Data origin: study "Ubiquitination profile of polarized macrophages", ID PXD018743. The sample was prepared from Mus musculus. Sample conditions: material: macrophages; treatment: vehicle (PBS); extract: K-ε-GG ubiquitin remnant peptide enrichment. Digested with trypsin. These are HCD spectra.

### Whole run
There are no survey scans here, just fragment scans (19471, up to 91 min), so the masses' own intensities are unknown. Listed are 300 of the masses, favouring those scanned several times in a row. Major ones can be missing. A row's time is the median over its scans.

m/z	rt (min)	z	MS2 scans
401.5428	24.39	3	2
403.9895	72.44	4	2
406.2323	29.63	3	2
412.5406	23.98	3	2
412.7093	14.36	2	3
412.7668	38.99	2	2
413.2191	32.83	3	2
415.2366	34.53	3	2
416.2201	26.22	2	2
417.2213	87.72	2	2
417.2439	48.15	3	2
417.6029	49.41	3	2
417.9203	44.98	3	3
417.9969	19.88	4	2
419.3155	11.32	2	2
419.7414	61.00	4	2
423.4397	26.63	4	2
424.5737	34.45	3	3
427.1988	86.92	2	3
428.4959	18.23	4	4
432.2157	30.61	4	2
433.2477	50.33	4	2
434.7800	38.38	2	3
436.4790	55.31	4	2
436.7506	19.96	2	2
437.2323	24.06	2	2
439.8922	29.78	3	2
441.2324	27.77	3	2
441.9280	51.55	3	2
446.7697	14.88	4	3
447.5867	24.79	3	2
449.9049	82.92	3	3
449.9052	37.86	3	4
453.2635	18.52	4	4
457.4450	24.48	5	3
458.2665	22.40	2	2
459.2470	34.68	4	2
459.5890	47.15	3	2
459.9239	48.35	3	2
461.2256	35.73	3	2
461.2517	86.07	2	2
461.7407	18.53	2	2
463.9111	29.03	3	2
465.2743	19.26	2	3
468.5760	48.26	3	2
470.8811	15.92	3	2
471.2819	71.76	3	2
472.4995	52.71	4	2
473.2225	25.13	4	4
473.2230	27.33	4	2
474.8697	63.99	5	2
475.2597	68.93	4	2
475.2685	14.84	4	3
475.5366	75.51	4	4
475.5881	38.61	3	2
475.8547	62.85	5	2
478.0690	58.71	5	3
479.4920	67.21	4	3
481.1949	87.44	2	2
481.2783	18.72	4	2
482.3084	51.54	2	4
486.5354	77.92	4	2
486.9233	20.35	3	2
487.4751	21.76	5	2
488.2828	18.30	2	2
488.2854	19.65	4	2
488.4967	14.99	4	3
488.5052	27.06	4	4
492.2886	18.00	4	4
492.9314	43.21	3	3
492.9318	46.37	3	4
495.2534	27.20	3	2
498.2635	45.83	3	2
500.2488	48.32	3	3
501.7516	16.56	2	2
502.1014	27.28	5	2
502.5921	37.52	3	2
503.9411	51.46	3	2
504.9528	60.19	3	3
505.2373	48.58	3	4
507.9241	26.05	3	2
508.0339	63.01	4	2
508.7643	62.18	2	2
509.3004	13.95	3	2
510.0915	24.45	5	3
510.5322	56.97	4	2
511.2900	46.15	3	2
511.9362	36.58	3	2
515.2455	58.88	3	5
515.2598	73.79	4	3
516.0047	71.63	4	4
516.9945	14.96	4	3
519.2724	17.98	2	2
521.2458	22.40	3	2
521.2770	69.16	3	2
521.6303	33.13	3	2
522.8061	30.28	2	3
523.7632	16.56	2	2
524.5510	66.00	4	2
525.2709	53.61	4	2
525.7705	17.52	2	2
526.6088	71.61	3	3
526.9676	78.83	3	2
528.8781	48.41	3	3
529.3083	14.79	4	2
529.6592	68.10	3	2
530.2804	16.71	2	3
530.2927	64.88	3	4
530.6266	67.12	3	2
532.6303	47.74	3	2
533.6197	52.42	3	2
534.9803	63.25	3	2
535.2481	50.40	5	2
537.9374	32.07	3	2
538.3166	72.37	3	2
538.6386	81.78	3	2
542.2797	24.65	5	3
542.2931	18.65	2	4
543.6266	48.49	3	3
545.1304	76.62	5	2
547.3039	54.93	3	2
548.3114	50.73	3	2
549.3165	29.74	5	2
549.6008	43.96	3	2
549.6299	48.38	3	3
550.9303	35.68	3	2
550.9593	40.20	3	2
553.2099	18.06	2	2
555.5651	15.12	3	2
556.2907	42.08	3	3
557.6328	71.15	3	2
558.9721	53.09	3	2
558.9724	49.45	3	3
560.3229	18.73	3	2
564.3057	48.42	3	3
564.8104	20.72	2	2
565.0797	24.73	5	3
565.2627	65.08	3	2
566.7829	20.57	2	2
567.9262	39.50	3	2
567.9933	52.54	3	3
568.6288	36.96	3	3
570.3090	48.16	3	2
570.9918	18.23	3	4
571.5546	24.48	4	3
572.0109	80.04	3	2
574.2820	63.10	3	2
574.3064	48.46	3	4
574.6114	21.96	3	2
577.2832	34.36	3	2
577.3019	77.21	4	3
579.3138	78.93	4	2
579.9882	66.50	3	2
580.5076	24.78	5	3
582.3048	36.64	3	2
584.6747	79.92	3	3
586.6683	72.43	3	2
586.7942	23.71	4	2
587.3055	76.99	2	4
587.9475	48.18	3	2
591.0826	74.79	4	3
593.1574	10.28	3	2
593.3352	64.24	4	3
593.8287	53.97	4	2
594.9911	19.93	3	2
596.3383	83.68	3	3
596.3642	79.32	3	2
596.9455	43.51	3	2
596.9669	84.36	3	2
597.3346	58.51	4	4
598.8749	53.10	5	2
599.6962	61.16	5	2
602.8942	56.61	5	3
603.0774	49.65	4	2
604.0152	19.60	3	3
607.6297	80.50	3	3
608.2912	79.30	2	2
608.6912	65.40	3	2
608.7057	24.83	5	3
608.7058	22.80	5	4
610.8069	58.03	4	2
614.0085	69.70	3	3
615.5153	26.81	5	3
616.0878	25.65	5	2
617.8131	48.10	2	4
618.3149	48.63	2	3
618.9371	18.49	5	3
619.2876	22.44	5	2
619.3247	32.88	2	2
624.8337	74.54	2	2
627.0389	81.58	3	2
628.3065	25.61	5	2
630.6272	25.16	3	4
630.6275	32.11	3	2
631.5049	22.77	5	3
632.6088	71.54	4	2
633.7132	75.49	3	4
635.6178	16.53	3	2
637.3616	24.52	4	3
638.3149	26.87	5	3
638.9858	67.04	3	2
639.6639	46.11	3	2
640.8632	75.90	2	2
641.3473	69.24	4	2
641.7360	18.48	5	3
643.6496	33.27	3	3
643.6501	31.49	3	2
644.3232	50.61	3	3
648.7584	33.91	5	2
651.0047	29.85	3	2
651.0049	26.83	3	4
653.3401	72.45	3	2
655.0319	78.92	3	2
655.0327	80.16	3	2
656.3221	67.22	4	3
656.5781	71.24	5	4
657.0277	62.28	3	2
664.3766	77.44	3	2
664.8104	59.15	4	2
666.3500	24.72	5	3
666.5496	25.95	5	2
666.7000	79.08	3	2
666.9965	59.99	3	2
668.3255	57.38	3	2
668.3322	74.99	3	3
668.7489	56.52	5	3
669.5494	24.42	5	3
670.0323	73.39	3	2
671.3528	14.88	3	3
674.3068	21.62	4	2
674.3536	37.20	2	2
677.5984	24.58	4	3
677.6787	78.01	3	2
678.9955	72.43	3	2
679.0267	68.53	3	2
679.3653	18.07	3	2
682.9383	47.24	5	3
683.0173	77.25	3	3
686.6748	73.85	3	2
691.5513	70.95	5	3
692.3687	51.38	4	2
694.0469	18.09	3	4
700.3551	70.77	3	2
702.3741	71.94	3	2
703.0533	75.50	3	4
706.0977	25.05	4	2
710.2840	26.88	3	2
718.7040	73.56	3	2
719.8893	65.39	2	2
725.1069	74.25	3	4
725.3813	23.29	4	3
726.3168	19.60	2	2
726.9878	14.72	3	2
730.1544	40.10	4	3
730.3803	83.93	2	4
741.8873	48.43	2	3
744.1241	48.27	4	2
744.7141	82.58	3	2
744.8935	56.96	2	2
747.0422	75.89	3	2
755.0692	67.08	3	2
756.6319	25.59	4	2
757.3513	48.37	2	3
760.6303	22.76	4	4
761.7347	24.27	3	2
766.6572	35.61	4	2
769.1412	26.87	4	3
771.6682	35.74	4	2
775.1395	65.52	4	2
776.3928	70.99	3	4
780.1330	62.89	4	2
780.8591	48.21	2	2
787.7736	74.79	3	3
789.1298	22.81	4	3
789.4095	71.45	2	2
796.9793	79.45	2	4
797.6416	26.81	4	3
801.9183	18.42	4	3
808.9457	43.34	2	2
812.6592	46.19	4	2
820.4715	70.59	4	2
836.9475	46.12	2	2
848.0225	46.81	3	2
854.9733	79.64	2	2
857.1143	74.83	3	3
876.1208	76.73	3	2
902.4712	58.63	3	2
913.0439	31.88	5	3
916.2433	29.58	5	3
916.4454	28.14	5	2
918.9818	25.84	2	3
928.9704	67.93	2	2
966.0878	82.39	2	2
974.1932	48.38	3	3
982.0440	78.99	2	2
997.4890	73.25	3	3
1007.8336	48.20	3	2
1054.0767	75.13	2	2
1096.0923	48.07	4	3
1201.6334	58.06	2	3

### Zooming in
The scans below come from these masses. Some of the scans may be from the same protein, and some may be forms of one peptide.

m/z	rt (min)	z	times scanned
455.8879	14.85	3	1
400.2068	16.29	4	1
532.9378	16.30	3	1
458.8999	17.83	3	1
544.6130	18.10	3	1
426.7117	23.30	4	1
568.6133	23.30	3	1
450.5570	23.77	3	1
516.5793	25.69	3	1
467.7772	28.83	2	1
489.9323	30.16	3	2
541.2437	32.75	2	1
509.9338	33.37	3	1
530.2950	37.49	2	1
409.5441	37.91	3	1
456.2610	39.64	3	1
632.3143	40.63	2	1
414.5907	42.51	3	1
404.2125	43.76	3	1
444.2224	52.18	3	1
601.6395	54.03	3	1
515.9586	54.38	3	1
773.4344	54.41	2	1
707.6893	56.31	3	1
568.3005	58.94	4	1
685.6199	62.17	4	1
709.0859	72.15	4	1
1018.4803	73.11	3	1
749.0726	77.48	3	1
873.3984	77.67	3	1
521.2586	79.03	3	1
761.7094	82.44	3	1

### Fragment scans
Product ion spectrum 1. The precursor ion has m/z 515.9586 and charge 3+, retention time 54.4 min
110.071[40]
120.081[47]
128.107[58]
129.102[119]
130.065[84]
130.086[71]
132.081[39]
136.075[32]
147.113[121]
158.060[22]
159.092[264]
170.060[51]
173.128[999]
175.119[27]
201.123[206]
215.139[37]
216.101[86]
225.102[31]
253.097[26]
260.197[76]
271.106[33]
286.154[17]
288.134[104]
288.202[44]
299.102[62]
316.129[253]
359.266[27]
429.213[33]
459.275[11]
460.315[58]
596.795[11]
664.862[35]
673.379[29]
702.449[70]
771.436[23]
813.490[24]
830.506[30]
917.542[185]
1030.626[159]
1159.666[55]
Fragment annotation: 129.102 is y1-H2O | 130.086 is y1-NH3 | 147.113 is y1 | 159.092 is imm W | 173.128 is a2 | 201.123 is b2 | 260.197 is y2 | 286.154 is internal-VW | 288.134 is internal-WE-CO | 316.129 is internal-WE | 359.266 is y3 | 429.213 is internal-WEI | 459.275 is y7^2 | 460.315 is y4 | 664.862 is y10-NH3^2 | 673.379 is y10^2 | 702.449 is y5 | 813.490 is y6-NH3 | 830.506 is y6 | 917.542 is y7 | 1030.626 is y8 | 1159.666 is y9
Top candidate: TVWEISQK[+114.0429]TVLK
Assignment confidence: 99%
Source protein: Ribonucleoside-diphosphate reductase large subunit (Rrm1, P07742)

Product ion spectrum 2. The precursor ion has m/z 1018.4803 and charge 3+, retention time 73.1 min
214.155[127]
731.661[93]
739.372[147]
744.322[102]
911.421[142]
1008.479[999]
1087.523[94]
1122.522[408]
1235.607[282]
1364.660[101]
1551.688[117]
Fragment annotation: 214.155 is a2 | 739.372 is y7 | 911.421 is y9 | 1008.479 is y10 | 1122.522 is y11 | 1235.607 is y12 | 1364.660 is y13
Top candidate: QLENSLNEFGEK[+114.0429]WELNPGDGAFYGPK
Assignment confidence: 60%
Source protein: Threonine--tRNA ligase 1, cytoplasmic (Tars1, Q9D0R2), if the peptide is right

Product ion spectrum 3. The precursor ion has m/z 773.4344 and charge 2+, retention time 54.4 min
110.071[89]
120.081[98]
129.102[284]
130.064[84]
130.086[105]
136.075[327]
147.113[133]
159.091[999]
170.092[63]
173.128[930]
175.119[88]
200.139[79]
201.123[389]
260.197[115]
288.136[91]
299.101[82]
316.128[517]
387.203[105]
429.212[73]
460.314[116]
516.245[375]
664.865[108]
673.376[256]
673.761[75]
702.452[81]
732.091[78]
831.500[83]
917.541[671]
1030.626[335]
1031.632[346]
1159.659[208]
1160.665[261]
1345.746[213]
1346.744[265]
The same neutral mass as scan 1, in a different charge state and at about the same time. Recurring here: scan 1's y1, y2, y4, y5, y7, y8, y9 and y10^2.
Fragment annotation: 129.102 is y1-H2O | 130.086 is y1-NH3 | 147.113 is y1 | 159.091 is imm W | 173.128 is a2 | 201.123 is b2 | 260.197 is y2 | 288.136 is internal-WE-CO | 316.128 is internal-WE | 387.203 is b3 | 429.212 is internal-WEI | 460.314 is y4 | 516.245 is b4 | 664.865 is y10-NH3^2 | 673.376 is y10^2 | 702.452 is y5 | 917.541 is y7 | 1030.626 is y8 | 1031.632 is y8 13C | 1159.659 is y9 | 1160.665 is y9 13C | 1345.746 is y10 | 1346.744 is y10 13C
Top candidate: TVWEISQK[+114.0429]TVLK
Assignment confidence: 99%
Source protein: Ribonucleoside-diphosphate reductase large subunit (Rrm1, P07742)

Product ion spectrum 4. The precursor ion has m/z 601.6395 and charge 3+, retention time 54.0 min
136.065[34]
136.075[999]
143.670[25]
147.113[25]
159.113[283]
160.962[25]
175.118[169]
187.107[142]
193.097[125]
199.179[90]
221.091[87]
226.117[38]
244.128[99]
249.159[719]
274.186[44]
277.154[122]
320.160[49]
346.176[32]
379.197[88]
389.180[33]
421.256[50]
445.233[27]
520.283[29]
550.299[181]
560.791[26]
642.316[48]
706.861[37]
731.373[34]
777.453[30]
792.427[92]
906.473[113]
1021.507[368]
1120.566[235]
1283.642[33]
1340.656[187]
Fragment annotation: 136.075 is imm Y | 159.113 is internal-SV-CO | 175.118 is y1 | 187.107 is internal-SV | 193.097 is internal-GY-CO | 221.091 is internal-GY | 226.117 is internal-SVG-H2O | 244.128 is internal-SVG | 249.159 is a2 | 274.186 is y2 | 277.154 is b2 | 320.160 is internal-VGY | 346.176 is b3-H2O | 421.256 is y3 | 445.233 is y6-NH3^2 | 520.283 is b5 | 550.299 is y4 | 560.791 is y8^2 | 642.316 is y9^2 | 792.427 is y5 | 906.473 is y6 | 1021.507 is y7 | 1120.566 is y8 | 1283.642 is y9 | 1340.656 is y10
Top candidate: YISVGYVDNK[+114.0429]EFVR
Assignment confidence: 99%
Source protein: H-2 class I histocompatibility antigen, D-B alpha chain (H2-D1, P01899) (or a close relative)

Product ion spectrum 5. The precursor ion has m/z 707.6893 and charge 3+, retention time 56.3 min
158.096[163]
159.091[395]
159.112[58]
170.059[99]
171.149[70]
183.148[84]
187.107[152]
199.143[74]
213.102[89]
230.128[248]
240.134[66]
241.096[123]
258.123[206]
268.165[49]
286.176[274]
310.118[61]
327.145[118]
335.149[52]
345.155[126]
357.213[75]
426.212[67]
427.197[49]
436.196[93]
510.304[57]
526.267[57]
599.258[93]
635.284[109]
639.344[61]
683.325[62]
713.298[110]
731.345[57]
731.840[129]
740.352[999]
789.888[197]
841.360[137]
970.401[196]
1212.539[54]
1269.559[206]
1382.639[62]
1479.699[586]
Fragment annotation: 159.091 is imm W | 159.112 is internal-SV-CO | 171.149 is internal-VV-CO | 187.107 is internal-SV | 199.143 is internal-VV | 230.128 is a2 | 258.123 is b2 | 268.165 is internal-PLG | 286.176 is internal-SVV | 327.145 is b3-H2O | 335.149 is y2 | 345.155 is b3 | 357.213 is internal-ASVV | 426.212 is b4-H2O | 436.196 is y3 | 510.304 is internal-PLGK[+114.0429] | 599.258 is y4 | 635.284 is y9^2 | 639.344 is internal-PLGK[+114.0429]E | 713.298 is y5 | 731.345 is y11-H2O^2 | 731.840 is y11-NH3^2 | 740.352 is y11^2 | 789.888 is y12^2 | 841.360 is y6 | 970.401 is y7 | 1212.539 is y8 | 1269.559 is y9 | 1382.639 is y10 | 1479.699 is y11
Top candidate: WASVVVPLGK[+114.0429]EQNYTC[+57.0215]R
Assignment confidence: 99%
Source protein: H-2 class I histocompatibility antigen, D-B alpha chain (H2-D1, P01899) (or a close relative)

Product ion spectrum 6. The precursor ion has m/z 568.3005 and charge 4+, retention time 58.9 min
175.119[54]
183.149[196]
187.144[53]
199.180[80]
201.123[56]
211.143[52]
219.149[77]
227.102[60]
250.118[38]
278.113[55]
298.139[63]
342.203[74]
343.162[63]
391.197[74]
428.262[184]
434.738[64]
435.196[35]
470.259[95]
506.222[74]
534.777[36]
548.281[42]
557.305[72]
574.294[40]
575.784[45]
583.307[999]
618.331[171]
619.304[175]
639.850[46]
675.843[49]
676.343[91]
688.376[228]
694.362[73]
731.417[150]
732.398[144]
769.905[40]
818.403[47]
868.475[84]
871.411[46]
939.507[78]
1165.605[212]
Fragment annotation: 175.119 is y1 | 183.149 is internal-PI-CO | 199.180 is a2 | 201.123 is internal-LS | 211.143 is internal-PI | 227.102 is internal-PE | 250.118 is internal-NY-CO | 278.113 is internal-NY | 298.139 is internal-PEA | 342.203 is b3 | 343.162 is internal-DIN | 391.197 is internal-INY | 434.738 is y6^2 | 435.196 is internal-PEAH | 470.259 is y7^2 | 506.222 is internal-DINY | 534.777 is y8^2 | 548.281 is internal-PEAHL | 557.305 is internal-LSNK[+114.0429] | 574.294 is y9-H2O^2 | 583.307 is y9^2 | 618.331 is y4 | 639.850 is y10^2 | 688.376 is y11^2 | 731.417 is y5 | 732.398 is b6 | 769.905 is y12^2 | 868.475 is y6 | 939.507 is y7 | 1165.605 is y9
Top candidate: IIDINYYPIPEAHLSNK[+114.0429]R
Assignment confidence: 90%
Source protein: Ribonucleoside-diphosphate reductase large subunit (Rrm1, P07742)

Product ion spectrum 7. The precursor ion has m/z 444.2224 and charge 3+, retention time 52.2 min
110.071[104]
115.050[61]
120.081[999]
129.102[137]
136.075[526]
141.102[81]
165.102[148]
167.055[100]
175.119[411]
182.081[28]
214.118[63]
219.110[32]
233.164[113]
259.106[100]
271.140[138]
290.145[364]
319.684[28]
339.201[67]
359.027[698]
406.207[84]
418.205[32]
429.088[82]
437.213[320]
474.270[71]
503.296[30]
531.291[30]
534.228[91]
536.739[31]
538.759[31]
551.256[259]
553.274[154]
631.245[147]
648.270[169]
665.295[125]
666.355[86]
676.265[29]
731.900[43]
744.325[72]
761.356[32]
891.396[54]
Fragment annotation: 120.081 is imm F | 136.075 is imm Y | 175.119 is y1 | 219.110 is y3^2 | 290.145 is y2 | 406.207 is b2 | 437.213 is y3 | 503.296 is internal-K[+114.0429]FL | 534.228 is y4-NH3 | 551.256 is y4 | 553.274 is b3 | 648.270 is y5-NH3 | 665.295 is y5 | 666.355 is b4 | 761.356 is y6-NH3
Top candidate: YK[+114.0429]FLNNFDR
Assignment confidence: 99%
Source protein: 1,4-alpha-glucan-branching enzyme (Gbe1, Q9D6Y9)

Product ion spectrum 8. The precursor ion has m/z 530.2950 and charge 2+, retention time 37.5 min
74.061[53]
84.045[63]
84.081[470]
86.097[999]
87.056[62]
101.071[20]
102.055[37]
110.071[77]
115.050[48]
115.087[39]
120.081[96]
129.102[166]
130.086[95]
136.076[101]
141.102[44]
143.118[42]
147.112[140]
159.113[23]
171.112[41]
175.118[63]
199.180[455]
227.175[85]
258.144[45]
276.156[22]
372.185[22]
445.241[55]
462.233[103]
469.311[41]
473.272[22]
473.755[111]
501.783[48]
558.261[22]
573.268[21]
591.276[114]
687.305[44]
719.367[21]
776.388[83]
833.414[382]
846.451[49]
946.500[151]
Fragment annotation: 84.045 is imm E-H2O | 84.081 is imm K-NH3 | 86.097 is imm L/I | 102.055 is imm E | 129.102 is y1-H2O | 130.086 is y1-NH3 | 147.112 is y1 | 199.180 is a2 | 227.175 is b2 | 258.144 is y2-H2O | 276.156 is y2 | 372.185 is internal-K[+114.0429]E | 462.233 is y3 | 469.311 is b3 | 473.755 is y6^2 | 573.268 is y4-H2O | 591.276 is y4 | 687.305 is internal-K[+114.0429]EWE | 833.414 is y5 | 946.500 is y6
Top candidate: LLK[+114.0429]EWEK
Assignment confidence: 99%
Source protein: Threonine--tRNA ligase 1, cytoplasmic (Tars1, Q9D0R2)

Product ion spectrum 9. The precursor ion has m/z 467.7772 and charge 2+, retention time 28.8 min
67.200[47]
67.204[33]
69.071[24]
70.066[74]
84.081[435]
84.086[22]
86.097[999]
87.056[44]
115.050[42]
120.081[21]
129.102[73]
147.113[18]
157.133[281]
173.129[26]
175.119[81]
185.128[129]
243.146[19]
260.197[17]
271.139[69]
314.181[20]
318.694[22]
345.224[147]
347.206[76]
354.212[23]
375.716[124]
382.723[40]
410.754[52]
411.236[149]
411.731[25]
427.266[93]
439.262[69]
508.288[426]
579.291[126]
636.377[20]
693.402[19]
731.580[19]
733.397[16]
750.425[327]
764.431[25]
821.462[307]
Fragment annotation: 86.097 is imm L/I | 157.133 is a2 | 175.119 is y1 | 185.128 is b2 | 314.181 is internal-AK[+114.0429] | 345.224 is y3 | 375.716 is y5^2 | 411.236 is y6^2 | 427.266 is b3 | 508.288 is y4 | 733.397 is y5-NH3 | 750.425 is y5 | 821.462 is y6
Top candidate: IAK[+114.0429]YGIR
Assignment confidence: 99%
Source protein: Ribonucleoside-diphosphate reductase large subunit (Rrm1, P07742)

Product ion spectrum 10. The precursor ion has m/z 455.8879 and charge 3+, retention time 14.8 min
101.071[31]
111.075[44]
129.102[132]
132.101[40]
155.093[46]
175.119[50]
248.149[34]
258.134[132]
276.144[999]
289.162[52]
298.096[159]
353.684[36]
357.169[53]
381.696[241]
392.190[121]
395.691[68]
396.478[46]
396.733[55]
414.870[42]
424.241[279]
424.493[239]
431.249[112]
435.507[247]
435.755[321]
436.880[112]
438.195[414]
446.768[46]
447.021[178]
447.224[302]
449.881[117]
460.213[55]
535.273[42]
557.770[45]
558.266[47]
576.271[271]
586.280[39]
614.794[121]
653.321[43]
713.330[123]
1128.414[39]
Fragment annotation: 175.119 is y1 | 289.162 is y3 | 298.096 is b2 | 357.169 is y7^2 | 395.691 is b5^2 | 449.881 is p-H2O^3 | 460.213 is b6^2 | 558.266 is y6-H2O | 576.271 is y6 | 614.794 is y10^2 | 653.321 is b4 | 713.330 is y7
Top candidate: HC[+57.0215]LK[+114.0429]HEGTGGR
Assignment confidence: 99%
Source protein: Trimethyllysine dioxygenase, mitochondrial (Tmlhe, Q91ZE0)

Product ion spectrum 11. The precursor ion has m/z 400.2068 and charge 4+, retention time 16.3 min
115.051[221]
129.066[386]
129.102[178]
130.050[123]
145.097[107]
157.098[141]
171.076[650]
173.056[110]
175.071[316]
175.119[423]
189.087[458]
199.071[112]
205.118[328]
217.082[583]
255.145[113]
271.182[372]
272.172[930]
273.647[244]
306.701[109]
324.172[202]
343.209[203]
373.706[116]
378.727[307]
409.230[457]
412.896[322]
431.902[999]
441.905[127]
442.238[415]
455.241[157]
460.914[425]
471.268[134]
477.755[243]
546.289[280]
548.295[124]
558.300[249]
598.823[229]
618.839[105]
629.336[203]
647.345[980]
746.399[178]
Fragment annotation: 175.119 is y1 | 189.087 is a2 | 199.071 is b2-H2O | 205.118 is y3^2 | 217.082 is b2 | 255.145 is y2-NH3 | 272.172 is y2 | 273.647 is y4^2 | 324.172 is y5^2 | 373.706 is y6^2 | 409.230 is y3 | 431.902 is y10^3 | 442.238 is y7^2 | 460.914 is y11^3 | 477.755 is y8^2 | 546.289 is y4 | 548.295 is internal-PK[+114.0429]AH | 598.823 is y9^2 | 746.399 is y6
Top candidate: TDSPK[+114.0429]AHVTHHPR with an M+1 precursor
Assignment confidence: 99%
Source protein: H-2 class I histocompatibility antigen, D-B alpha chain (H2-D1, P01899) (or a close relative)

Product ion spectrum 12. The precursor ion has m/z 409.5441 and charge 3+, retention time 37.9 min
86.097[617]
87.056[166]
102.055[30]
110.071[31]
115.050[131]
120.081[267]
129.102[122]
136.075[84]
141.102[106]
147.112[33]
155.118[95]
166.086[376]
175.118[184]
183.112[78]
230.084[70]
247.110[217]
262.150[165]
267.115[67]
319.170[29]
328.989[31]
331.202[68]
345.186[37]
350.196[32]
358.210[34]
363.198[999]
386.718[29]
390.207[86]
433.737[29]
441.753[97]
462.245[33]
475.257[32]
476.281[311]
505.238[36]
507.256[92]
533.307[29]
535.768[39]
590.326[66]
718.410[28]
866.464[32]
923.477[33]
Fragment annotation: 86.097 is imm L/I | 120.081 is imm F | 175.118 is y1 | 183.112 is b2-CH4SO | 247.110 is b2 | 262.150 is y2 | 345.186 is y3-H2O | 363.198 is y3 | 476.281 is y4 | 505.238 is internal-FDK[+114.0429]
Top candidate: VM[+15.9949]FDK[+114.0429]ITSR
Assignment confidence: 99%
Source protein: Ribonucleoside-diphosphate reductase large subunit (Rrm1, P07742)

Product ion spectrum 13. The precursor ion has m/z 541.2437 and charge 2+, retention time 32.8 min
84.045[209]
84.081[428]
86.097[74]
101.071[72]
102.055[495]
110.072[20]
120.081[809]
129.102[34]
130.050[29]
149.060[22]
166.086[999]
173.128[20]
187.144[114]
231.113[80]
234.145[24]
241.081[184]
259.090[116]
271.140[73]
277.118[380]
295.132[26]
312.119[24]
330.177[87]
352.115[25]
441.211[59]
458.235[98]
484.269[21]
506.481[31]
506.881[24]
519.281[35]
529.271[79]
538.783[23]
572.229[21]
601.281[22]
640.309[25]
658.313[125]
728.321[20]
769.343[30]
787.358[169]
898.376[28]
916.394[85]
Fragment annotation: 84.045 is imm E-H2O | 101.071 is imm Q | 102.055 is imm E | 120.081 is imm F | 166.086 is y1 | 241.081 is internal-EE-H2O | 259.090 is internal-EE | 277.118 is y2-H2O | 295.132 is y2 | 330.177 is b2 | 441.211 is b3-NH3 | 458.235 is b3 | 529.271 is b4 | 640.309 is b5-H2O | 658.313 is b5 | 769.343 is b6-H2O | 787.358 is b6 | 916.394 is b7
Top candidate: SK[+114.0429]QAEEEF
Assignment confidence: 99%
Source protein: Threonine--tRNA ligase 1, cytoplasmic (Tars1, Q9D0R2)

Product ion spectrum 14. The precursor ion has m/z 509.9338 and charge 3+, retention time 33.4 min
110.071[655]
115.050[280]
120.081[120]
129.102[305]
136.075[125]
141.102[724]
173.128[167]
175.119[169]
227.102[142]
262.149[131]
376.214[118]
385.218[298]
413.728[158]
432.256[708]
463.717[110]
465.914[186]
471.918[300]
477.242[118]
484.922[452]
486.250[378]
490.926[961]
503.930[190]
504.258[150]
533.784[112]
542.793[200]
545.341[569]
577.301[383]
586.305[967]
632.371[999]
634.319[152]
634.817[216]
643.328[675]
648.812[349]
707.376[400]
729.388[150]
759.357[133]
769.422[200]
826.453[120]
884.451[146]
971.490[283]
Fragment annotation: 110.071 is imm H | 175.119 is y1 | 262.149 is y2 | 376.214 is y7-H2O^2 | 385.218 is y7^2 | 432.256 is y4 | 477.242 is y9-H2O^2 | 486.250 is y9^2 | 503.930 is p-H2O^3 | 504.258 is p-NH3^3 | 533.784 is y10-H2O^2 | 542.793 is y10^2 | 545.341 is y5 | 577.301 is y11-H2O^2 | 586.305 is y11^2 | 632.371 is y6 | 634.319 is y12-H2O^2 | 634.817 is y12-NH3^2 | 643.328 is y12^2 | 759.357 is b6 | 769.422 is y7 | 884.451 is y8 | 971.490 is y9
Top candidate: K[+114.0429]NSLSDHSLGISR
Assignment confidence: 99%
Source protein: DNA-binding protein inhibitor ID-2 (Id2, P41136)

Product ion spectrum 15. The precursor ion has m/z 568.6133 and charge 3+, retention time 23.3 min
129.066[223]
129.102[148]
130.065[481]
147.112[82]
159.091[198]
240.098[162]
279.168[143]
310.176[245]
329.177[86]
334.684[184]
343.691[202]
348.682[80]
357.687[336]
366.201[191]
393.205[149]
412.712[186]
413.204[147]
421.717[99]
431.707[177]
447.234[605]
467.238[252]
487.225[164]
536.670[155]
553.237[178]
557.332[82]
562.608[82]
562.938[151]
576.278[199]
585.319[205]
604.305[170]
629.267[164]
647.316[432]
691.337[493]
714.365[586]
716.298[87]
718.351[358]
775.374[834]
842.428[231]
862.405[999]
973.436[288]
Fragment annotation: 129.066 is internal-GA | 129.102 is y1-H2O | 147.112 is y1 | 159.091 is imm W | 310.176 is y2 | 348.682 is b4-H2O^2 | 357.687 is b4^2 | 412.712 is b5-H2O^2 | 413.204 is b5-NH3^2 | 421.717 is b5^2 | 431.707 is y8^2 | 447.234 is y3 | 487.225 is y9-NH3^2 | 557.332 is a3 | 562.608 is p-H2O^3 | 562.938 is p-NH3^3 | 576.278 is y4 | 585.319 is b3 | 647.316 is y5 | 714.365 is b4 | 718.351 is y6 | 775.374 is y7 | 842.428 is b5 | 862.405 is y8 | 973.436 is y9-NH3
Top candidate: RK[+114.0429]WEQSGAAEHYK
Assignment confidence: 99%
Source protein: H-2 class I histocompatibility antigen, D-B alpha chain (H2-D1, P01899)

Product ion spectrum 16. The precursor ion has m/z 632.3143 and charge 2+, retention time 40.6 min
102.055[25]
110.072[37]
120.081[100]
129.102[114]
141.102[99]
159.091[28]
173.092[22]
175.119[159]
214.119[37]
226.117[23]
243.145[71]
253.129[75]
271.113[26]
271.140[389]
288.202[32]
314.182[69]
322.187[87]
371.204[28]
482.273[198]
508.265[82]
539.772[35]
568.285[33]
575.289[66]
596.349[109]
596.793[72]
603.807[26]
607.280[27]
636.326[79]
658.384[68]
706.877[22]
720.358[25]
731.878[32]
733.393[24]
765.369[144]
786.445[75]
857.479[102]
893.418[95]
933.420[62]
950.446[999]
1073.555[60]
Fragment annotation: 102.055 is imm E | 120.081 is imm F | 159.091 is imm W | 175.119 is y1 | 314.182 is b2 | 322.187 is y2 | 371.204 is b3 | 508.265 is y3 | 596.793 is y8^2 | 636.326 is y4 | 765.369 is y5 | 893.418 is y6 | 933.420 is y7-NH3 | 950.446 is y7
Top candidate: AK[+114.0429]GQEQWFR
Assignment confidence: 99%
Source protein: H-2 class I histocompatibility antigen, D-B alpha chain (H2-D1, P01899) (or a close relative)

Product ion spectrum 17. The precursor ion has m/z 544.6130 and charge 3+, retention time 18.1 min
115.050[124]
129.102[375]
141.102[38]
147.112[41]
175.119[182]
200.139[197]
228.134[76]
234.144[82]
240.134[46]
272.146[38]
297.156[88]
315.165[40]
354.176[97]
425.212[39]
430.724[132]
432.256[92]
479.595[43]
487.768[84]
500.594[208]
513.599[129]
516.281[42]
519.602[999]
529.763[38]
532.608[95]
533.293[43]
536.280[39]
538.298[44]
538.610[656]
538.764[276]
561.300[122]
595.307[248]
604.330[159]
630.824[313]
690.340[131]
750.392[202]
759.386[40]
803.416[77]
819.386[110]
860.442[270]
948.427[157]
Fragment annotation: 175.119 is y1 | 272.146 is y4-H2O^2 | 354.176 is b2-H2O | 425.212 is b3-H2O | 432.256 is y3 | 529.763 is y8-H2O^2 | 538.298 is b4-H2O | 538.610 is p-H2O^3 | 538.764 is y8^2 | 561.300 is y4 | 595.307 is y9^2 | 630.824 is y10^2 | 690.340 is y5 | 819.386 is y6 | 948.427 is y7
Top candidate: EK[+114.0429]ALKEEEEKER
Assignment confidence: 99%
Source protein: Ribonucleoside-diphosphate reductase large subunit (Rrm1, P07742)

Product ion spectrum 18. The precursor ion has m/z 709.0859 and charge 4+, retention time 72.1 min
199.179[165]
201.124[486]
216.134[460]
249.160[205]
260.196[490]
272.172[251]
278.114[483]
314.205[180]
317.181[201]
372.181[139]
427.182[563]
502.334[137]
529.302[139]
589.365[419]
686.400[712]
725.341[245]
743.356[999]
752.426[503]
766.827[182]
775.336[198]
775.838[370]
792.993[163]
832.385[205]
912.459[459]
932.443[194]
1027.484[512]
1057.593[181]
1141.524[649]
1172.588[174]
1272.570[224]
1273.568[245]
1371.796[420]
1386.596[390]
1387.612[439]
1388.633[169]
Fragment annotation: 201.124 is internal-SL | 216.134 is b2 | 260.196 is y2 | 278.114 is internal-YN | 314.205 is internal-SLL | 317.181 is b3 | 372.181 is b7^2 | 427.182 is internal-PVDD | 502.334 is y3 | 589.365 is y4 | 725.341 is b7-H2O | 743.356 is b7 | 752.426 is y5 | 766.827 is y11-NH3^2 | 775.336 is y11^2 | 775.838 is y11^2 13C | 912.459 is y6 | 1027.484 is y7 | 1141.524 is y8 | 1272.570 is y9 | 1273.568 is y9 13C | 1386.596 is y10
Top candidate: SKTPVDDPMSLLYNMNDC[+57.0215]YSK[+114.0429]LK
Assignment confidence: 99%
Source protein: DNA-binding protein inhibitor ID-2 (Id2, P41136)

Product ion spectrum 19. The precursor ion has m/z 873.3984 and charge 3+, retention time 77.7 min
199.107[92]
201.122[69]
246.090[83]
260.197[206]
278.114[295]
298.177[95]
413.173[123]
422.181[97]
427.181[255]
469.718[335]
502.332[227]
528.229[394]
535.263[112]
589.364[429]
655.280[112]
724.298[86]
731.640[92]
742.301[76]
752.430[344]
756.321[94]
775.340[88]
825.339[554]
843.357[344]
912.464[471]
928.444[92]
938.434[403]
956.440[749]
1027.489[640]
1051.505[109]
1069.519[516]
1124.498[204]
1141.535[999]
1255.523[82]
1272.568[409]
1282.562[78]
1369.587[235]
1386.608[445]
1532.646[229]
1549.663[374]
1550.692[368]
Relative to scan 18, the neutral mass is about 215.14 Da lighter. The peaks in common include scan 18's y4, y5, y6, y7, y8, y9, y10 and y11^2.
Fragment annotation: 199.107 is b2 | 201.122 is internal-SL | 246.090 is internal-NM | 260.197 is y2 | 278.114 is internal-YN | 298.177 is b3 | 427.181 is internal-PVDD | 502.332 is y3 | 528.229 is b5 | 589.364 is y4 | 752.430 is y5 | 756.321 is b7 | 775.340 is y11^2 | 825.339 is b8-H2O | 843.357 is b8 | 912.464 is y6 | 928.444 is a9 | 938.434 is b9-H2O | 956.440 is b9 | 1027.489 is y7 | 1051.505 is b10-H2O | 1069.519 is b10 | 1124.498 is y8-NH3 | 1141.535 is y8 | 1255.523 is y9-NH3 | 1272.568 is y9 | 1369.587 is y10-NH3 | 1386.608 is y10 | 1532.646 is y11-NH3 | 1549.663 is y11
Top candidate: TPVDDPMSLLYNMNDC[+57.0215]YSK[+114.0429]LK
Assignment confidence: 99%
Source protein: DNA-binding protein inhibitor ID-2 (Id2, P41136)

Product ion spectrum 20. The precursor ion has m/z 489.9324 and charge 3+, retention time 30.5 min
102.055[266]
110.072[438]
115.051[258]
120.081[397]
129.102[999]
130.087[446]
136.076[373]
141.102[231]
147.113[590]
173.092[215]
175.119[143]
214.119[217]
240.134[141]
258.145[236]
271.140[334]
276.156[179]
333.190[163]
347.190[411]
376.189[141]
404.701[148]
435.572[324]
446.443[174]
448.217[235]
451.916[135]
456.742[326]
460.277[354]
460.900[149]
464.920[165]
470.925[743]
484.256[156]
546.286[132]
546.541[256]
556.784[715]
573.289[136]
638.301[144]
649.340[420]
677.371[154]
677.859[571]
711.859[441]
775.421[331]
Fragment annotation: 102.055 is imm E | 110.072 is imm H | 129.102 is y1-H2O | 130.087 is y1-NH3 | 147.113 is y1 | 258.145 is y2-H2O | 276.156 is y2 | 347.190 is y3 | 404.701 is b6^2 | 448.217 is b7^2 | 456.742 is y8^2 | 460.277 is y4 | 484.256 is p-NH3^3 | 556.784 is y10^2 | 677.859 is y11^2 | 775.421 is y7
Top candidate: LK[+114.0429]AEHDSILAEK
Assignment confidence: 99%
Source protein: Threonine--tRNA ligase 1, cytoplasmic (Tars1, Q9D0R2)

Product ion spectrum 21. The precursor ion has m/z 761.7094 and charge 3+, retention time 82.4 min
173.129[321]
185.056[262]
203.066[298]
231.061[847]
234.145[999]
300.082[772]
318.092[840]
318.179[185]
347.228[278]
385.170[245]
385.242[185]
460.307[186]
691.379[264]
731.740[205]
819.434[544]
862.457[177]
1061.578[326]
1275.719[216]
Fragment annotation: 203.066 is a2 | 231.061 is b2 | 234.145 is y2 | 300.082 is b3-H2O | 318.092 is b3 | 347.228 is y3 | 385.242 is internal-ALIS | 460.307 is y4 | 691.379 is y6 | 819.434 is y7 | 862.457 is y14^2 | 1061.578 is y8 | 1275.719 is y10
Top candidate: DDSIEGIYDTLK[+114.0429]QC[+57.0215]ALISK
Assignment confidence: 99%
Source protein: Ribonucleoside-diphosphate reductase large subunit (Rrm1, P07742)

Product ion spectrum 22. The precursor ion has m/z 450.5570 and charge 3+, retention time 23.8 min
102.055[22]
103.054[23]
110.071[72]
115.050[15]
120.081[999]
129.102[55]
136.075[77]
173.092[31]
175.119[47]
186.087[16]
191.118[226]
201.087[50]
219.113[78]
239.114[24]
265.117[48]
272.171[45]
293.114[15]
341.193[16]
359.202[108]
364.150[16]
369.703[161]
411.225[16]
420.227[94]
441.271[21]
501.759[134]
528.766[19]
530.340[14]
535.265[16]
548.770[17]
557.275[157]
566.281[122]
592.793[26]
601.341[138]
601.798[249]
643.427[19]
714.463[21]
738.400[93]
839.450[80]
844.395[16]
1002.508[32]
Fragment annotation: 102.055 is imm E | 110.071 is imm H | 120.081 is imm F | 136.075 is imm Y | 173.092 is internal-AE-CO | 175.119 is y1 | 191.118 is a2 | 201.087 is internal-AE | 219.113 is b2 | 239.114 is internal-TH | 265.117 is internal-YT | 272.171 is y2 | 293.114 is internal-EY | 341.193 is y3-H2O | 359.202 is y3 | 364.150 is internal-AEY | 369.703 is y5^2 | 411.225 is y6-H2O^2 | 420.227 is y6^2 | 501.759 is y7^2 | 557.275 is y8-H2O^2 | 566.281 is y8^2 | 592.793 is y9-H2O^2 | 601.341 is y4 | 601.798 is y9^2 | 738.400 is y5 | 839.450 is y6 | 1002.508 is y7
Top candidate: FAEYTHK[+114.0429]SPR
Assignment confidence: 99%
Source protein: Maspardin (Spg21, Q9CQC8)

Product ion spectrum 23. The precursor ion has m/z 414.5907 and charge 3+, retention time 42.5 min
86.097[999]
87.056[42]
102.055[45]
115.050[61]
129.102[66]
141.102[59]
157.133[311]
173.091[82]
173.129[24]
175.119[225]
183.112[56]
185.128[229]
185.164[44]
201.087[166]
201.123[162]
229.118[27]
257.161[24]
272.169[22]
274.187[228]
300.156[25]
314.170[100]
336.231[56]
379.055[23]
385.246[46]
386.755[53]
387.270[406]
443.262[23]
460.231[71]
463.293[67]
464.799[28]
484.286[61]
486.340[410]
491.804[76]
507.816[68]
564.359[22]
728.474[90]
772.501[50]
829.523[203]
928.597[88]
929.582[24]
Fragment annotation: 86.097 is imm L/I | 102.055 is imm E | 157.133 is a2 | 173.091 is internal-AE-CO | 173.129 is internal-VT-CO | 175.119 is y1 | 183.112 is internal-VT-H2O | 185.128 is b2 | 201.087 is internal-AE | 201.123 is internal-VT | 229.118 is internal-EV | 257.161 is y2-NH3 | 274.187 is y2 | 300.156 is internal-AEV | 314.170 is b3 | 387.270 is y3 | 443.262 is internal-VTK[+114.0429] | 464.799 is y7^2 | 486.340 is y4 | 728.474 is y5 | 829.523 is y6 | 928.597 is y7
Top candidate: LAEVTK[+114.0429]VIVR
Assignment confidence: 99%
Source protein: Ribonucleoside-diphosphate reductase large subunit (Rrm1, P07742)

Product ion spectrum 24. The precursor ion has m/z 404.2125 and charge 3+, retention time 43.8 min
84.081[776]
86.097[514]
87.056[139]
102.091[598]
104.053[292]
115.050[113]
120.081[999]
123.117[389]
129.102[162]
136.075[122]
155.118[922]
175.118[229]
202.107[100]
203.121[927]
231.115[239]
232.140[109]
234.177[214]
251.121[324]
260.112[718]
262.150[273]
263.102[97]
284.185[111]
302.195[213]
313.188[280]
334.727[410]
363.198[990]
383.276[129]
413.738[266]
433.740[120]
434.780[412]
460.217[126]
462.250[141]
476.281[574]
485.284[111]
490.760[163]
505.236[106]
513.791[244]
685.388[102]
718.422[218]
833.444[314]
Compared with scan 12, the neutral mass is about 15.99 Da lighter. The peaks in common include scan 12's y1, y2, y3 and y4. Shifted by that mass: scan 12's b2 to 231.115.
Fragment annotation: 86.097 is imm L/I | 104.053 is imm M | 120.081 is imm F | 175.118 is y1 | 203.121 is a2 | 231.115 is b2 | 262.150 is y2 | 263.102 is internal-FD | 363.198 is y3 | 476.281 is y4 | 490.760 is y7^2 | 505.236 is internal-FDK[+114.0429] | 718.422 is y5 | 833.444 is y6
Top candidate: VMFDK[+114.0429]ITSR
Assignment confidence: 99%
Source protein: Ribonucleoside-diphosphate reductase large subunit (Rrm1, P07742)

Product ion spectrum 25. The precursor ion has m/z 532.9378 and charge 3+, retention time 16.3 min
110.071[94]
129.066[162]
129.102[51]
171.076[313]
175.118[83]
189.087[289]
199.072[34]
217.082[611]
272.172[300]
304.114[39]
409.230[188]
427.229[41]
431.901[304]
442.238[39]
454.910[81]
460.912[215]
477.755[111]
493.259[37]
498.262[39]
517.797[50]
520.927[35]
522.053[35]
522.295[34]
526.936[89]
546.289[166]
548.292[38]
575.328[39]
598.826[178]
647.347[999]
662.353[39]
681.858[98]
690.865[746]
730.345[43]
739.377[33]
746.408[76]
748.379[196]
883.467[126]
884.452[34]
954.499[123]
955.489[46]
Fragment annotation: 110.071 is imm H | 175.118 is y1 | 189.087 is a2 | 199.072 is b2-H2O | 217.082 is b2 | 272.172 is y2 | 304.114 is b3 | 409.230 is y3 | 427.229 is internal-SPK[+114.0429] | 431.901 is y10^3 | 442.238 is y7^2 | 460.912 is y11^3 | 477.755 is y8^2 | 526.936 is p-H2O^3 | 546.289 is y4 | 548.292 is internal-PK[+114.0429]AH | 598.826 is y9^2 | 647.347 is y5 | 681.858 is y11-H2O^2 | 690.865 is y11^2 | 739.377 is y12-H2O^2 | 746.408 is y6 | 748.379 is y12^2 | 883.467 is y7 | 954.499 is y8
Top candidate: TDSPK[+114.0429]AHVTHHPR
Assignment confidence: 99%
Source protein: H-2 class I histocompatibility antigen, D-B alpha chain (H2-D1, P01899) (or a close relative)

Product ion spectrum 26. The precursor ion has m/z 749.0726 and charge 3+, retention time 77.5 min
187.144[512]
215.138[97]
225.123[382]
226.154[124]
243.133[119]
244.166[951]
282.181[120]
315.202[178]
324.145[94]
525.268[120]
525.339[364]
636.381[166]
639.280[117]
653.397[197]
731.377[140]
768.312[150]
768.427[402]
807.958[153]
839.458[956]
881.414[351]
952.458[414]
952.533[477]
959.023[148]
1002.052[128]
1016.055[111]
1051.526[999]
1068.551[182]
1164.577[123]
Fragment annotation: 215.138 is a2 | 225.123 is b2-H2O | 226.154 is y2-H2O | 243.133 is b2 | 244.166 is y2 | 282.181 is internal-PLA | 315.202 is y3 | 324.145 is internal-WH | 525.339 is y5 | 636.381 is y6-NH3 | 653.397 is y6 | 768.427 is y7 | 807.958 is y14^2 | 839.458 is y8 | 881.414 is b7 | 952.458 is b8 | 952.533 is y9 | 1002.052 is y17^2 | 1051.526 is b9
Top candidate: [+42.0106]-SLSDWHLAVK[+114.0429]LADQPLAPK
Assignment confidence: 99%
Source protein: Ubiquitin-like protein 7 (Ubl7, Q91W67)

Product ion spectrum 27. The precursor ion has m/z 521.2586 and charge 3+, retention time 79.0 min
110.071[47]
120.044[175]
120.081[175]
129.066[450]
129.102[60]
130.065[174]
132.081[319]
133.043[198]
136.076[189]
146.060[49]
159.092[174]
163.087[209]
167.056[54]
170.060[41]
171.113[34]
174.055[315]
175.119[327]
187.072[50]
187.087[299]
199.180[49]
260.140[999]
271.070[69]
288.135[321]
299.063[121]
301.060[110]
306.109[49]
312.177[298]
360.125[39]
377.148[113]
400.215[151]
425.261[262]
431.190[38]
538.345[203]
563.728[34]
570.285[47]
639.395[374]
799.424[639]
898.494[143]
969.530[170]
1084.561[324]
Fragment annotation: nothing assigned
Top candidate: no peptide assigned

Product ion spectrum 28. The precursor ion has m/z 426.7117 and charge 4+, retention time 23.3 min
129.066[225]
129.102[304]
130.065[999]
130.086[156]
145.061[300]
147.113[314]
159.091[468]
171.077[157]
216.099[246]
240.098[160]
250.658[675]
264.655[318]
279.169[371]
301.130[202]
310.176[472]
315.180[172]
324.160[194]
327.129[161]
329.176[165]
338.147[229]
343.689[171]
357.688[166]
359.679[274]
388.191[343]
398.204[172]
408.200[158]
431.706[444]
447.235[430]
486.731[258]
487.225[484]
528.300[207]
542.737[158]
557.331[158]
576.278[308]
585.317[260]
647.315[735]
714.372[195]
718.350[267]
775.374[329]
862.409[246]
Same neutral mass as scan 15, at another charge and at about the same time. The peaks in common include that scan's y2, y3, y4, y5, y6, y7, y8 and y8^2.
Fragment annotation: 129.066 is internal-GA | 129.102 is y1-H2O | 130.086 is y1-NH3 | 145.061 is internal-SG | 147.113 is y1 | 159.091 is imm W | 216.099 is internal-QS | 301.130 is internal-HY | 310.176 is y2 | 324.160 is y5^2 | 338.147 is internal-AEH | 357.688 is b4^2 | 359.679 is y6^2 | 388.191 is y7^2 | 431.706 is y8^2 | 447.235 is y3 | 486.731 is y9-H2O^2 | 487.225 is y9-NH3^2 | 557.331 is a3 | 576.278 is y4 | 647.315 is y5 | 714.372 is b4 | 718.350 is y6 | 775.374 is y7 | 862.409 is y8
Top candidate: RK[+114.0429]WEQSGAAEHYK
Assignment confidence: 99%
Source protein: H-2 class I histocompatibility antigen, D-B alpha chain (H2-D1, P01899)

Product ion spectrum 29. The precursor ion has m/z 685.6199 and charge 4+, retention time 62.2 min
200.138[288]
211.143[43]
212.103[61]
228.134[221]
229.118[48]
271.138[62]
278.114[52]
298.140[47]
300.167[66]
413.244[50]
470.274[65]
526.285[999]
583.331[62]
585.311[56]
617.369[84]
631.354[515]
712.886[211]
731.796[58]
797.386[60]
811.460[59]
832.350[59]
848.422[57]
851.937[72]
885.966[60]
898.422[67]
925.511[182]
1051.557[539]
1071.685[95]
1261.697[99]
Fragment annotation: 200.138 is a2 | 211.143 is internal-PI | 228.134 is b2 | 229.118 is internal-ID | 278.114 is internal-NY | 298.140 is internal-PEA | 413.244 is y7^2 | 470.274 is internal-LNK[+114.0429] | 526.285 is y9^2 | 617.369 is y5 | 631.354 is y11^2 | 712.886 is y12^2 | 925.511 is b7 | 1051.557 is y9 | 1261.697 is y11
Top candidate: NLNK[+114.0429]IIDINYYPIPEAHLSNKR
Assignment confidence: 90%
Source protein: Ribonucleoside-diphosphate reductase large subunit (Rrm1, P07742)

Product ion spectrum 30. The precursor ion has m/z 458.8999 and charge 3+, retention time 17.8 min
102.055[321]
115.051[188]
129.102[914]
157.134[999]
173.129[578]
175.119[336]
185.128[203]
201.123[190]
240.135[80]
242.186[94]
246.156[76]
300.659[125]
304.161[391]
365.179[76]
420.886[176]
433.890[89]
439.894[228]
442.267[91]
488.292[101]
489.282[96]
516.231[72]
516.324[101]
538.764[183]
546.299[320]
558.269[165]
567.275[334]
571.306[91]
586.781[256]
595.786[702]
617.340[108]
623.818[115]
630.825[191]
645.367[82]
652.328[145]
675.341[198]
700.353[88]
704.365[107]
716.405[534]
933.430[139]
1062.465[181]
Fragment annotation: 102.055 is imm E | 157.134 is a2 | 175.119 is y1 | 185.128 is b2 | 242.186 is internal-LK | 304.161 is y2 | 442.267 is b4 | 516.231 is internal-KEEE | 546.299 is y3 | 571.306 is b5 | 586.781 is y8-H2O^2 | 595.786 is y8^2 | 652.328 is y9^2 | 675.341 is y4 | 700.353 is b6 | 933.430 is y6 | 1062.465 is y7
Top candidate: ALKEEEEK[+114.0429]ER
Assignment confidence: 99%
Source protein: Ribonucleoside-diphosphate reductase large subunit (Rrm1, P07742)

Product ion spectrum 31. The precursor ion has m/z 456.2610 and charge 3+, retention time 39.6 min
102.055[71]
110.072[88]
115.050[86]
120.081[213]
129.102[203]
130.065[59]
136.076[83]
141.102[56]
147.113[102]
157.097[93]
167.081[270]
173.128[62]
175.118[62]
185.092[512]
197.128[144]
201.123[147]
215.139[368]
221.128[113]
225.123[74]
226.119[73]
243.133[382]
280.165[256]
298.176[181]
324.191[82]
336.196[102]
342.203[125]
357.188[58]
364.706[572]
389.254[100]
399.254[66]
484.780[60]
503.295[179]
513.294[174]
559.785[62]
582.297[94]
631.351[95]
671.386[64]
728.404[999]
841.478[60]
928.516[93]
Fragment annotation: 102.055 is a1 | 129.102 is y1-H2O | 147.113 is y1 | 157.097 is internal-PS-CO | 167.081 is internal-PS-H2O | 173.128 is internal-SI-CO | 185.092 is internal-PS | 197.128 is internal-VP | 201.123 is internal-SI | 215.139 is a2 | 225.123 is b2-H2O | 226.119 is internal-PQ | 243.133 is b2 | 280.165 is internal-PSI-H2O | 298.176 is internal-PSI | 324.191 is b3-H2O | 342.203 is b3 | 357.188 is internal-NK[+114.0429] | 364.706 is y5^2 | 389.254 is y2 | 503.295 is y3 | 513.294 is y8^2 | 582.297 is internal-PQNK[+114.0429] | 631.351 is y4 | 728.404 is y5 | 841.478 is y6 | 928.516 is y7
Top candidate: ELVPSIPQNK[+114.0429]K
Assignment confidence: 99%
Source protein: DNA-binding protein inhibitor ID-2 (Id2, P41136)

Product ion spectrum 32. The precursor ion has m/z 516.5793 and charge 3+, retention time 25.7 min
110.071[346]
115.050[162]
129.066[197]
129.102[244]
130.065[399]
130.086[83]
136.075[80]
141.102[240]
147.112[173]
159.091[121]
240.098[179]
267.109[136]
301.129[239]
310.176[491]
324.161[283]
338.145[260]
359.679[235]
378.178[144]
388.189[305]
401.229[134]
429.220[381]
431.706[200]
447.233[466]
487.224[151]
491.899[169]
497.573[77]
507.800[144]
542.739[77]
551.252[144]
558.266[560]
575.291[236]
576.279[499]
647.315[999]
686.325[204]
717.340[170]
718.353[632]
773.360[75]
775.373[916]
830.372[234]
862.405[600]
Against scan 28, this peptide measures about 156.10 Da lighter. The peaks in common include that scan's y5, y5^2, y6, y6^2, y7, y7^2, y8 and y8^2. Shifted by that mass: scan 28's b4 to 558.266 (b3 here).
Fragment annotation: 110.071 is imm H | 129.066 is internal-GA | 129.102 is y1-H2O | 130.086 is y1-NH3 | 136.075 is imm Y | 147.112 is y1 | 159.091 is imm W | 267.109 is internal-EH | 301.129 is internal-HY | 310.176 is y2 | 324.161 is y5^2 | 338.145 is internal-AEH | 359.679 is y6^2 | 378.178 is b5-H2O^2 | 388.189 is y7^2 | 401.229 is a2 | 429.220 is b2 | 431.706 is y8^2 | 447.233 is y3 | 487.224 is y9-NH3^2 | 542.739 is b9-NH3^2 | 551.252 is b9^2 | 558.266 is b3 | 576.279 is y4 | 647.315 is y5 | 686.325 is b4 | 718.353 is y6 | 773.360 is b5 | 775.373 is y7 | 830.372 is b6 | 862.405 is y8
Top candidate: K[+114.0429]WEQSGAAEHYK
Assignment confidence: 99%
Source protein: H-2 class I histocompatibility antigen, D-B alpha chain (H2-D1, P01899)

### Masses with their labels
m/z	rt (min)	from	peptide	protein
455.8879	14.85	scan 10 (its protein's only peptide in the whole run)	HC[+57.0215]LK[+114.0429]HEGTGGR	Tmlhe (rests on one peptide)
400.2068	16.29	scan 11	TDSPK[+114.0429]AHVTHHPR with an M+1 precursor	H2-D1 (or a close relative)
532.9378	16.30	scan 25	TDSPK[+114.0429]AHVTHHPR	H2-D1 (or a close relative)
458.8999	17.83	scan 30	ALKEEEEK[+114.0429]ER	Rrm1
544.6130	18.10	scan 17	EK[+114.0429]ALKEEEEKER	Rrm1
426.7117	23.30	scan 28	RK[+114.0429]WEQSGAAEHYK	H2-D1
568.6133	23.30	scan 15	RK[+114.0429]WEQSGAAEHYK	H2-D1
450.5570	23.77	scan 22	FAEYTHK[+114.0429]SPR	Spg21
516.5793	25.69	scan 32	K[+114.0429]WEQSGAAEHYK	H2-D1
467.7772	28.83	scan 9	IAK[+114.0429]YGIR	Rrm1
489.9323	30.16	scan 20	LK[+114.0429]AEHDSILAEK	Tars1
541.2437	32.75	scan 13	SK[+114.0429]QAEEEF	Tars1
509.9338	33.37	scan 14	K[+114.0429]NSLSDHSLGISR	Id2
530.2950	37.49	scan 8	LLK[+114.0429]EWEK	Tars1
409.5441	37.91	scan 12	VM[+15.9949]FDK[+114.0429]ITSR	Rrm1
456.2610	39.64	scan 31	ELVPSIPQNK[+114.0429]K	Id2
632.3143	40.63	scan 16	AK[+114.0429]GQEQWFR	H2-D1 (or a close relative)
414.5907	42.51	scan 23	LAEVTK[+114.0429]VIVR	Rrm1
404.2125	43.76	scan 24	VMFDK[+114.0429]ITSR	Rrm1
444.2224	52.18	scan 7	YK[+114.0429]FLNNFDR	Gbe1
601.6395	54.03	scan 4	YISVGYVDNK[+114.0429]EFVR	H2-D1 (or a close relative)
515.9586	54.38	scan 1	TVWEISQK[+114.0429]TVLK	Rrm1
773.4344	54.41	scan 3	TVWEISQK[+114.0429]TVLK	Rrm1
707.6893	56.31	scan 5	WASVVVPLGK[+114.0429]EQNYTC[+57.0215]R	H2-D1 (or a close relative)
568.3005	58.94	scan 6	IIDINYYPIPEAHLSNK[+114.0429]R	Rrm1
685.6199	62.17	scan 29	NLNK[+114.0429]IIDINYYPIPEAHLSNKR	Rrm1
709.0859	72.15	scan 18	SKTPVDDPMSLLYNMNDC[+57.0215]YSK[+114.0429]LK	Id2
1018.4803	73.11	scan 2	QLENSLNEFGEK[+114.0429]WELNPGDGAFYGPK (uncertain)	Tars1, if the peptide is right
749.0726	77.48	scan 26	[+42.0106]-SLSDWHLAVK[+114.0429]LADQPLAPK	Ubl7
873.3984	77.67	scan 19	TPVDDPMSLLYNMNDC[+57.0215]YSK[+114.0429]LK	Id2
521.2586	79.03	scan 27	unknown	-
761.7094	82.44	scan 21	DDSIEGIYDTLK[+114.0429]QC[+57.0215]ALISK	Rrm1

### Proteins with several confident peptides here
- Scans 1, 3, 6, 9, 12, 17, 21, 23, 24, 29 and 30: 9 peptides of Ribonucleoside-diphosphate reductase large subunit (Rrm1, P07742). These scans cover residues 13-21, 225-243, 466-497, 588-594, 682-693 and 761-772 of its 792 residues.
- Scans 4, 5, 11, 15, 16, 25, 28 and 32: 6 peptides of H-2 class I histocompatibility antigen, D-B alpha chain (H2-D1, P01899). These scans cover residues 46-59, 91-99, 169-181, 206-218 and 268-284 of its 362 residues. 4 of the peptides could also come from a close relative.
- Scans 8, 13 and 20: 3 peptides of Threonine--tRNA ligase 1, cytoplasmic (Tars1, Q9D0R2). These scans cover residues 63-74, 306-312 and 715-722 of its 722 residues. Scan 2 may belong here too.
- Scans 14, 18, 19 and 31: 4 peptides of DNA-binding protein inhibitor ID-2 (Id2, P41136). These scans cover residues 12-58 of its 134 residues.